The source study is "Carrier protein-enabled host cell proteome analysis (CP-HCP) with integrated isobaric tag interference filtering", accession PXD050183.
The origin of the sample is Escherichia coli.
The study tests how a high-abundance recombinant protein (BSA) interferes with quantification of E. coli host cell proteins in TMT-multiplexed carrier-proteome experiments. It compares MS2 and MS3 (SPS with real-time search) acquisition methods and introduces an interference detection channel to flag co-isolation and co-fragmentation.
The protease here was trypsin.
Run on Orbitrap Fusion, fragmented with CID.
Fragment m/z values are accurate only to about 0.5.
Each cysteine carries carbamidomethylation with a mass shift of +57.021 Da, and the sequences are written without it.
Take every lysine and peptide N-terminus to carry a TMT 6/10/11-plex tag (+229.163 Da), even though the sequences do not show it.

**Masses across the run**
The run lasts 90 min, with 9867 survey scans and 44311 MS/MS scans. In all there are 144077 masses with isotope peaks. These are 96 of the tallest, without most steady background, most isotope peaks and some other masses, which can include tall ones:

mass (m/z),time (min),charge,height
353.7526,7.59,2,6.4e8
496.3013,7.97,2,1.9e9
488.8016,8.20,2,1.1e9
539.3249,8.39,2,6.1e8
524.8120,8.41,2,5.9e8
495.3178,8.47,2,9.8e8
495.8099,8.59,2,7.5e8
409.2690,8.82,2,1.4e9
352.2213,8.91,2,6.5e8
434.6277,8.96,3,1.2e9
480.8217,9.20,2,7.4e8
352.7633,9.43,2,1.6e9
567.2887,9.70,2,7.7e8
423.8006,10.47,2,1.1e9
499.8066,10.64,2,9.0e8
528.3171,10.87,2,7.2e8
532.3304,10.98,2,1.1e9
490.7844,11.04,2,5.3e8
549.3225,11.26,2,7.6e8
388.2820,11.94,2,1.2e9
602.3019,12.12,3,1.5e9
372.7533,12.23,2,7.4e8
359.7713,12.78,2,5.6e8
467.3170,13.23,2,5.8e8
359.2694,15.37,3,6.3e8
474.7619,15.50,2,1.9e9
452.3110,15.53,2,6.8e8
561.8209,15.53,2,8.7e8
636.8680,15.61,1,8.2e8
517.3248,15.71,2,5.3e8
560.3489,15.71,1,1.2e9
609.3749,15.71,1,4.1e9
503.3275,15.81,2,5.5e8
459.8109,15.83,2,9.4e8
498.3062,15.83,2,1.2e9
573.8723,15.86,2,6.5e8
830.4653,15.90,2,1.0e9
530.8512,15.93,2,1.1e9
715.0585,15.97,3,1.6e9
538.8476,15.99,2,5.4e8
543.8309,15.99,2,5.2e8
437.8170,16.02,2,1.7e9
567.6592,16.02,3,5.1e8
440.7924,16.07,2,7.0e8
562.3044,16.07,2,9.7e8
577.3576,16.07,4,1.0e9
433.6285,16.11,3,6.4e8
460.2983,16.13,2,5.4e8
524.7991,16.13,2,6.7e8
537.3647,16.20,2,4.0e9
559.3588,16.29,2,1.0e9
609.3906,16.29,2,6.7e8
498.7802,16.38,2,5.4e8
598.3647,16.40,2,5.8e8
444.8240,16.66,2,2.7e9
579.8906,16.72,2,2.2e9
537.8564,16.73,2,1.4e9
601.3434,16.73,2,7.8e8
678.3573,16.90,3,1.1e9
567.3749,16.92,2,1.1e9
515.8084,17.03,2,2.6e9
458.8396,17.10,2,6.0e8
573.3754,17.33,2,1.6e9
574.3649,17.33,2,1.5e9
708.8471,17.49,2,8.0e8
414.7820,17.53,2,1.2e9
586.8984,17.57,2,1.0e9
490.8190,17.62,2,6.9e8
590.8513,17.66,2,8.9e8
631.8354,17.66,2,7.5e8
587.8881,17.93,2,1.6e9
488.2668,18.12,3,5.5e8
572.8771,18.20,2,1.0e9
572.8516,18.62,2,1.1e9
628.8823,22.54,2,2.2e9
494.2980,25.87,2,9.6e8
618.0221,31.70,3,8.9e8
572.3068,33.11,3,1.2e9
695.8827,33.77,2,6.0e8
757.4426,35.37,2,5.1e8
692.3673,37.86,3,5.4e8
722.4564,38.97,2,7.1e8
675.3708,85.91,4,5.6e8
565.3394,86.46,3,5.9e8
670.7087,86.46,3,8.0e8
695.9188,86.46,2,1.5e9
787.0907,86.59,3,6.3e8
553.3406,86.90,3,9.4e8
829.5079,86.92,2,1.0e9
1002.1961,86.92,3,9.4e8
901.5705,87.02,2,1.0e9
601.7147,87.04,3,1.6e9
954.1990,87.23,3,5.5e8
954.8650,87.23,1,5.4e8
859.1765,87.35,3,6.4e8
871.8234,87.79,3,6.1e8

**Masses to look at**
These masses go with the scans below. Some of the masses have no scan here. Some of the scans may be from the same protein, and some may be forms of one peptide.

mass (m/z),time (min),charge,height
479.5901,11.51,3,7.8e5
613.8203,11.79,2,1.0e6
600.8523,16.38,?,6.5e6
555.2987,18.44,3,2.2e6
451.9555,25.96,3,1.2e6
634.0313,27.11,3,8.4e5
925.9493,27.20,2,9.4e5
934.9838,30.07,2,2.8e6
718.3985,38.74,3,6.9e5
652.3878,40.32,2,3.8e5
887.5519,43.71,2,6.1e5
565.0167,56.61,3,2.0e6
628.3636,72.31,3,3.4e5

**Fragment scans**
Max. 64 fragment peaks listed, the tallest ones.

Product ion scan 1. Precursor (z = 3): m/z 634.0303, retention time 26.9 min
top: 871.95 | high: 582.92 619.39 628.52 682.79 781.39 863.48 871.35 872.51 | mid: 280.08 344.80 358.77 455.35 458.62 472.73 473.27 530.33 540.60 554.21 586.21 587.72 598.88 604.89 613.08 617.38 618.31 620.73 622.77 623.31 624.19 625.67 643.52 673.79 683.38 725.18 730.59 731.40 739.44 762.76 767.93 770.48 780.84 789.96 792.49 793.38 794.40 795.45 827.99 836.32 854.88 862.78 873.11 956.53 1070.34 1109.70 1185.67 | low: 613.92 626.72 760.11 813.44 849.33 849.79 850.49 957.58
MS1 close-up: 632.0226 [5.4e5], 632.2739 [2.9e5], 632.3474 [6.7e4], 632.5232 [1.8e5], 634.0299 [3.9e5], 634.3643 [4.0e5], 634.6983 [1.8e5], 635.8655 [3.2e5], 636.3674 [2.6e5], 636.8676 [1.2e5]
Fragment ions: 623.31 [y5] | 956.53 [y8 +YGL] | 358.77 [b2++ +KE] | 472.73 [b4++ +NN] | 582.92 [b6++ +YG] | 682.79 [b8++ +LS] | 739.44 [b9++ +I] | 789.96 [b10++ +T] | 863.48 [b11++ +F] | 813.44 [b3-NH3] | 730.59 [b9-H2O++] | 781.39 [b10-H2O++ or b10-NH3++] | 957.58 [y8 iso1]
Candidate: KENNYGLSITFR
Confidence in the match: 99%
Could also be: none

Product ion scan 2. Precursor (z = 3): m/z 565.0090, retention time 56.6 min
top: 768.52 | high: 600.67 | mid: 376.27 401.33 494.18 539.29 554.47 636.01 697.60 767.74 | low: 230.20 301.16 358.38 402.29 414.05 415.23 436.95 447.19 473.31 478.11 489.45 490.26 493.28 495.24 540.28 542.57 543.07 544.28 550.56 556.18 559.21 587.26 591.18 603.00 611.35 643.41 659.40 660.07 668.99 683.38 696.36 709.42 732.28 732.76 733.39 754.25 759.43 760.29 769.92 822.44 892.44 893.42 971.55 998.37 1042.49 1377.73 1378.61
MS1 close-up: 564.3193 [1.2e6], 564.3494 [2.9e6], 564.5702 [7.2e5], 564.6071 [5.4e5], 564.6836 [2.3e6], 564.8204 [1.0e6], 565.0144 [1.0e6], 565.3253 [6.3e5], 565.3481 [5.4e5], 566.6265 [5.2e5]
Fragment ions: 494.18 [y4] | 892.44 [y8] | 401.33 [b3++ +VKD] | 436.95 [b4++ +A] | 600.67 [b7++ +IVD] | 636.01 [b8++ +A] | 709.42 [b9++ +F] | 760.29 [b10++ +T] | 559.21 [precursor-H2O+++] | 495.24 [y4 iso1]
Candidate: VKDAIVDAFTR
Confidence in the match: 99%
Could also be: none

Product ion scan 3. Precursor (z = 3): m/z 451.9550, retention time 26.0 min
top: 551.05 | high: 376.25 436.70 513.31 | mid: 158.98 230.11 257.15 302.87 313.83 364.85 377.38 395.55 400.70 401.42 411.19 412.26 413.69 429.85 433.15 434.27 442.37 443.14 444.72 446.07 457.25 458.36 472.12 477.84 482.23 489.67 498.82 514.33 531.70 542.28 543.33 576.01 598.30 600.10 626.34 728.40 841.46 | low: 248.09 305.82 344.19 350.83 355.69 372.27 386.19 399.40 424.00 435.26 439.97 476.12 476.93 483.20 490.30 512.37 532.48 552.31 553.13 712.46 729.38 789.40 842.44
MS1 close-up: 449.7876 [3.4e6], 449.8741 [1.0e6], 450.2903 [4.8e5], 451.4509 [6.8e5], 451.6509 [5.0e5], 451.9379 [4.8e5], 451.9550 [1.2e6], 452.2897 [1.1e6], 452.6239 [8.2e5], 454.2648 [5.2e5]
Fragment ions: 376.25 [y1 +K] | 513.31 [y2 +H] | 257.15 [y2++] | 626.34 [y3 +L] | 313.83 [y3++] | 443.14 [b2 +VN] | 542.28 [b3 +V] | 728.40 [b4 +W] | 364.85 [b4++] | 841.46 [b5 +L] | 446.07 [precursor-H2O+++] | 158.98 [Imm-W] | 377.38 [y1 iso1] | 543.33 [b3 iso1] | 729.38 [b4 iso1] | 842.44 [b5 iso1]
Candidate: VNVWLHK
Confidence in the match: 95%
Could also be: none

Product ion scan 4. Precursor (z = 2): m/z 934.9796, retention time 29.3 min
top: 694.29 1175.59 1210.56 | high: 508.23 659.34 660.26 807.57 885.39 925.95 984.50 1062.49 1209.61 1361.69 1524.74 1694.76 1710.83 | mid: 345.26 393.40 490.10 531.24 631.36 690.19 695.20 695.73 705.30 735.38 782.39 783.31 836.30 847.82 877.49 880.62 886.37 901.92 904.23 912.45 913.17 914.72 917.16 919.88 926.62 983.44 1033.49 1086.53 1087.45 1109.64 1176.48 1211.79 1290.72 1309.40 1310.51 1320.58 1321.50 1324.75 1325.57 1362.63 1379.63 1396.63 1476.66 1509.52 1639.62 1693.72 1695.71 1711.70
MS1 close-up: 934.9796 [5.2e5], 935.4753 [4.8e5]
Fragment ions: 836.30 [y7] | 1062.49 [y9 +PE] | 1175.59 [y10 +L] | 1290.72 [y11 +D] | 1361.69 [y12 +A] | 1476.66 [y13 +D] | 393.40 [b1 +Y] | 508.23 [b2 +D] | 694.29 [b4 +AD] | 807.57 [b5 +L] | 1033.49 [b7 +PE] | 1694.76 [b13] | 490.10 [b2-H2O] | 925.95 [precursor-H2O++] | 695.20 [b4 iso1] | 1176.48 [y10 iso1] | 1362.63 [y12 iso1] | 1695.71 [b13 iso1]
Candidate: YDADLPEYNVAVDR
Confidence in the match: 90%
Could also be: none

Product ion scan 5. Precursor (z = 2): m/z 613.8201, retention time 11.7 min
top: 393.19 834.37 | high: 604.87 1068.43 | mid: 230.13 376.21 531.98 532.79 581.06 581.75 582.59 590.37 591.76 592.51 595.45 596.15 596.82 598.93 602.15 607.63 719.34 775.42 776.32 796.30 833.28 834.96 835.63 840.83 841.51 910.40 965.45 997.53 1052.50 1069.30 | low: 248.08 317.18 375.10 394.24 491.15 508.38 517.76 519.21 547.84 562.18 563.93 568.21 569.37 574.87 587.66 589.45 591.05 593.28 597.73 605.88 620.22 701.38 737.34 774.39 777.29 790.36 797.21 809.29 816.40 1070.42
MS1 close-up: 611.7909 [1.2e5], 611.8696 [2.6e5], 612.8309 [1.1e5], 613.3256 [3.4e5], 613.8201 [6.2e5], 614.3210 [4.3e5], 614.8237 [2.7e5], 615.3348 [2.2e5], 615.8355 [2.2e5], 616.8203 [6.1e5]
Fragment ions: 393.19 [y3 +MSR] | 809.29 [y7] | 910.40 [y8 +T] | 317.18 [b1 +S] | 519.21 [b3 +TT] | 719.34 [b5 +TV] | 834.37 [b6 +D] | 965.45 [b7 +M] | 1052.50 [b8 +S] | 376.21 [y3-NH3] | 701.38 [b5-H2O] | 816.40 [b6-H2O] | 604.87 [precursor-H2O++] | 394.24 [y3 iso1]
Candidate: STTTVDMSR
Confidence in the match: 99%
Could also be: none

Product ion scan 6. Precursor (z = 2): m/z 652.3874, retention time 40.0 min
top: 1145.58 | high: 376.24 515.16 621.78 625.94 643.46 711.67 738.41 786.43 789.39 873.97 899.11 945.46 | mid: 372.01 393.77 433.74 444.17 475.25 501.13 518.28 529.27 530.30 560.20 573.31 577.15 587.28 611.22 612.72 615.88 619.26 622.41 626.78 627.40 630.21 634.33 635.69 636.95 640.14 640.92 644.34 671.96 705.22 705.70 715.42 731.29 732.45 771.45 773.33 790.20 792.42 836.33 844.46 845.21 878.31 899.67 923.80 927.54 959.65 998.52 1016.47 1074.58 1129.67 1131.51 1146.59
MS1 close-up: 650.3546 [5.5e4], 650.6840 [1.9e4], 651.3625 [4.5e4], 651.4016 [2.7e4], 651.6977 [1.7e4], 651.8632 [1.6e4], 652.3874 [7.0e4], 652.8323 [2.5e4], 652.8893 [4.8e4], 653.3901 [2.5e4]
Fragment ions: 518.28 [y4] | 731.29 [y7 +AAA] | 844.46 [y8 +L] | 945.46 [y9 +T] | 573.31 [b3 +ETL] | 644.34 [b4 +A] | 715.42 [b5 +A] | 786.43 [b6 +A] | 998.52 [b8 +IV] | 1129.67 [b9 +M] | 643.46 [precursor-H2O++] | 732.45 [y7 iso1]
Candidate: ETLAAAIVMR
Confidence in the match: 99%
Could also be: none

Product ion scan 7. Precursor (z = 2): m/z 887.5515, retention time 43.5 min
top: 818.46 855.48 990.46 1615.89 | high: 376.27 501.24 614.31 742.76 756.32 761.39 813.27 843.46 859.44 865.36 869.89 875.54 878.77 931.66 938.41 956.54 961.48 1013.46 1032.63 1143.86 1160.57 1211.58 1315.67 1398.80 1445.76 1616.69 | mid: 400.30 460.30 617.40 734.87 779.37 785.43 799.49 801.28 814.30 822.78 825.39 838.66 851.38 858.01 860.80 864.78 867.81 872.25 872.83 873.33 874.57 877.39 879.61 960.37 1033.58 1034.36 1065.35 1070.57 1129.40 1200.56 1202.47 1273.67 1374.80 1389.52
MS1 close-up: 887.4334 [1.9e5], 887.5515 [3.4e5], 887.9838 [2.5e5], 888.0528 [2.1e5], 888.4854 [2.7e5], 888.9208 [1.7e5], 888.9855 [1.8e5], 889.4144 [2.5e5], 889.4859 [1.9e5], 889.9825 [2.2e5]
Fragment ions: 376.27 [y1 +K] | 617.40 [y4 +GAL] | 761.39 [y6 +GS] | 818.46 [y7 +G] | 931.66 [y8 +L] | 1032.63 [y9 +T] | 1160.57 [y10 +Q] | 1273.67 [y11 +I] | 1374.80 [y12 +T] | 1445.76 [y13 +A] | 400.30 [b2 +VA] | 501.24 [b3 +T] | 614.31 [b4 +I] | 843.46 [b6 +QT] | 956.54 [b7 +L] | 1013.46 [b8 +G] | 1070.57 [b9 +G] | 1398.80 [b13] | 825.39 [b6-H2O] | 878.77 [precursor-H2O++] | 1033.58 [y9 iso1]
Candidate: VATIQTLGGSGALK
Confidence in the match: 99%
Could also be: none

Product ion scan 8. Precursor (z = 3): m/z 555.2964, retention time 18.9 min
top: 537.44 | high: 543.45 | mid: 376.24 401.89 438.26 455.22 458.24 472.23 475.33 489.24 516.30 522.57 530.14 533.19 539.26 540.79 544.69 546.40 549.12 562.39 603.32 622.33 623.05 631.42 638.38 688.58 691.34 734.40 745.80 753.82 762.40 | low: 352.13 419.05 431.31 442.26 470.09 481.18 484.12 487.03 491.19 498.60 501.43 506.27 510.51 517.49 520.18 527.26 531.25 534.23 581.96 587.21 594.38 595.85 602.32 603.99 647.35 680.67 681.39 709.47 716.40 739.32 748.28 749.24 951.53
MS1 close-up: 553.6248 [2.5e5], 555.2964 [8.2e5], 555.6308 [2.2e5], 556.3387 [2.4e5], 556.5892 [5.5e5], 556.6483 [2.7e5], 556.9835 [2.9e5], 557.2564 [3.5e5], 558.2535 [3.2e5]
Fragment ions: 516.30 [y4] | 688.58 [y6 +TA] | 401.89 [y7++ +N] | 691.34 [b4] | 748.28 [b5 +G] | 622.33 [b10-H2O++] | 549.12 [precursor-H2O+++]
Candidate: MCVAGLNTANVQR with an M+1 precursor
Confidence in the match: 70%
Could also be: something unlisted, probability 30%

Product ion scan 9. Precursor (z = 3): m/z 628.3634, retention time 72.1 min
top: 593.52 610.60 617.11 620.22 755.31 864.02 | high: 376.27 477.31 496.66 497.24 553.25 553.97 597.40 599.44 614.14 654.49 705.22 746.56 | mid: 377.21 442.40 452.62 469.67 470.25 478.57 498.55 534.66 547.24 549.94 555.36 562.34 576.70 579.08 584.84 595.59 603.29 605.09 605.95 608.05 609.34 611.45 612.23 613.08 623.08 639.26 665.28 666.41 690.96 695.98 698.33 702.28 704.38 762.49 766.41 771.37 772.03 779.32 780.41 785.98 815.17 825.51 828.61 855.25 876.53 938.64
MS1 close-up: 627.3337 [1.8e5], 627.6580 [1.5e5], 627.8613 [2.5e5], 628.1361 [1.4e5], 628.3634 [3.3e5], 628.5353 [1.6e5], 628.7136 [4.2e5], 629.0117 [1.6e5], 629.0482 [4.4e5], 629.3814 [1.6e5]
Fragment ions: no assignments
Candidate: not identified

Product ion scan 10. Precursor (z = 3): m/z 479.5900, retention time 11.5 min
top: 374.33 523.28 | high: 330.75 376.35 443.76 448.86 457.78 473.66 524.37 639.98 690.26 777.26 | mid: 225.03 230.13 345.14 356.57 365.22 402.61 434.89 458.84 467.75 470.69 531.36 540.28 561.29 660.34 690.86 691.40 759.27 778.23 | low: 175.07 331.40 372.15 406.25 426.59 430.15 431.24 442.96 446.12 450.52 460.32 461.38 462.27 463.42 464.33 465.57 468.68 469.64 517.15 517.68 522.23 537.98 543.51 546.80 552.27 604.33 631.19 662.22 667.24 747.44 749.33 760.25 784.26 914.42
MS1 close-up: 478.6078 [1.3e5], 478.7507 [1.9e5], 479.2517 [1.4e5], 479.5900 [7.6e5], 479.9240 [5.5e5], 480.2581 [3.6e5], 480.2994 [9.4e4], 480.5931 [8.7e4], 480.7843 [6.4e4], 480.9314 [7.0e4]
Fragment ions: 376.35 [y1 +K] | 523.28 [y2 +F] | 660.34 [y3 +H] | 330.75 [y3++] | 747.44 [y4 +S] | 374.33 [y4++] | 546.80 [y7++ +ESE] | 345.14 [b1 +D] | 561.29 [b3 +ES] | 690.26 [b4 +E] | 777.26 [b5 +S] | 914.42 [b6 +H] | 457.78 [b6++] | 531.36 [b7++ +F] | 759.27 [b5-H2O] | 448.86 [b6-H2O++] | 446.12 [a2] | 365.22 [y4-H2O++ or y7+++] | 473.66 [precursor-H2O+++] | 524.37 [y2 iso1] | 760.25 [b5-H2O iso1] | 778.23 [b5 iso1]
Candidate: DESESHFK
Confidence in the match: 99%
Could also be: none

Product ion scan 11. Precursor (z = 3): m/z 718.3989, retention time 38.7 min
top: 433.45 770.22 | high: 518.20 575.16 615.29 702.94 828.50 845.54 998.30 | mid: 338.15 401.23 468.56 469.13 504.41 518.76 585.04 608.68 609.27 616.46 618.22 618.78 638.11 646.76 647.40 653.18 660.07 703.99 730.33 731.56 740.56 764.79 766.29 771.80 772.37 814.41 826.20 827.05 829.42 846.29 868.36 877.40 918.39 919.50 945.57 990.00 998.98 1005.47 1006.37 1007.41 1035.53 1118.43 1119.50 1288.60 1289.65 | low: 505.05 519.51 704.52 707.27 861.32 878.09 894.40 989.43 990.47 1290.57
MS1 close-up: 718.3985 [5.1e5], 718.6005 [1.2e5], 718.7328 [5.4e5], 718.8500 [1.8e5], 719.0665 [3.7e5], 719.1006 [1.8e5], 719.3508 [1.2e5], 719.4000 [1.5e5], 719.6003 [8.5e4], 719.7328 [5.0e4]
Fragment ions: 401.23 [y3 +PER] | 615.29 [y5 +IT] | 730.33 [y6 +D] | 861.32 [y7 +M] | 918.39 [y8 +G] | 1005.47 [y9 +S] | 1118.43 [y10 +I] | 1288.60 [y12 +AV] | 433.45 [b3++ +KYD] | 469.13 [b4++ +A] | 1035.53 [b5 +V] | 518.20 [b5++] | 575.16 [b6++ +I] | 618.78 [b7++ +S] | 646.76 [b8++ +G] | 770.22 [b10++ +MD] | 877.40 [b12++ +IT] | 990.00 [b14++ +PE] | 609.27 [y11++ or b7-H2O++] | 616.46 [y5 iso1] | 1119.50 [y10 iso1]
Candidate: KYDAVISGMDITPER
Confidence in the match: 99%
Could also be: none

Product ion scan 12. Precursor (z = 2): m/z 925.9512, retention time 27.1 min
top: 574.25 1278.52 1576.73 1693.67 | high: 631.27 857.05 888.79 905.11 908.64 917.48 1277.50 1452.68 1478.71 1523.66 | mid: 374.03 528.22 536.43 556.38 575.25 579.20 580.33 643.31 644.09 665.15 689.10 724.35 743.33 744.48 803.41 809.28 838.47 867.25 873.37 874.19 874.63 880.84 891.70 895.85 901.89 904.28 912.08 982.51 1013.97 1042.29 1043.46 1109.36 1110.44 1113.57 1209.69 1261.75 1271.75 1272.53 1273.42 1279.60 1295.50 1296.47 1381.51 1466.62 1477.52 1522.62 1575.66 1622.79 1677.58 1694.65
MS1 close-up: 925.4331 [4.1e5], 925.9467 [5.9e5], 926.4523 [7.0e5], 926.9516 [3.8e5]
Fragment ions: 374.03 [y4] | 574.25 [y6 +AE] | 689.10 [y7 +D] | 1109.36 [y10 +MCE] | 1295.50 [y12 +SV] | 1522.62 [y15 +GGL] | 556.38 [b4] | 643.31 [b5 +S] | 873.37 [b7 +VM] | 1277.50 [b10 +CED] | 1477.52 [b12 +AE] | 724.35 [b6-H2O] | 528.22 [a4] | 575.25 [y6 iso1] | 874.19 [b7 iso1]
Candidate: VGGLSVMCEDAEAAGR
Confidence in the match: 99%
Could also be: none

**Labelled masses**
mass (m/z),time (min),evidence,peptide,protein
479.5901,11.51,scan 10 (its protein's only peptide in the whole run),DESESHFK,yqfB (rests on one peptide)
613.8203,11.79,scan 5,STTTVDMSR,rlmL
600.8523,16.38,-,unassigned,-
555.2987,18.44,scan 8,MCVAGLNTANVQR with an M+1 precursor (uncertain),"tyrB, if the peptide is right"
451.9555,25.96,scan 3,VNVWLHK,rlmL
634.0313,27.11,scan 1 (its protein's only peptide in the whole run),KENNYGLSITFR,secD (rests on one peptide)
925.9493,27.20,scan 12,VGGLSVMCEDAEAAGR,tyrB
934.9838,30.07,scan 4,YDADLPEYNVAVDR,rlmL
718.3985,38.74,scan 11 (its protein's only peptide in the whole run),KYDAVISGMDITPER,artJ (rests on one peptide)
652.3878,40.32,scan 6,ETLAAAIVMR,rlmL
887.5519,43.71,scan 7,VATIQTLGGSGALK,tyrB
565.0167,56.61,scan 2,VKDAIVDAFTR,rlmL
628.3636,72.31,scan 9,unassigned,-

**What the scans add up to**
- Scans 2, 3, 4, 5 and 6: 5 peptides of Ribosomal RNA large subunit methyltransferase K/L (rlmL, Q8XDB2). These scans cover residues 112-122, 139-145, 175-184, 421-434 and 563-571 of its 702 residues.
- Scans 7 and 12: 2 peptides of Aromatic-amino-acid aminotransferase (tyrB, P04693). These scans cover residues 96-109 and 256-271 of its 397 residues. Scan 8 may belong here too.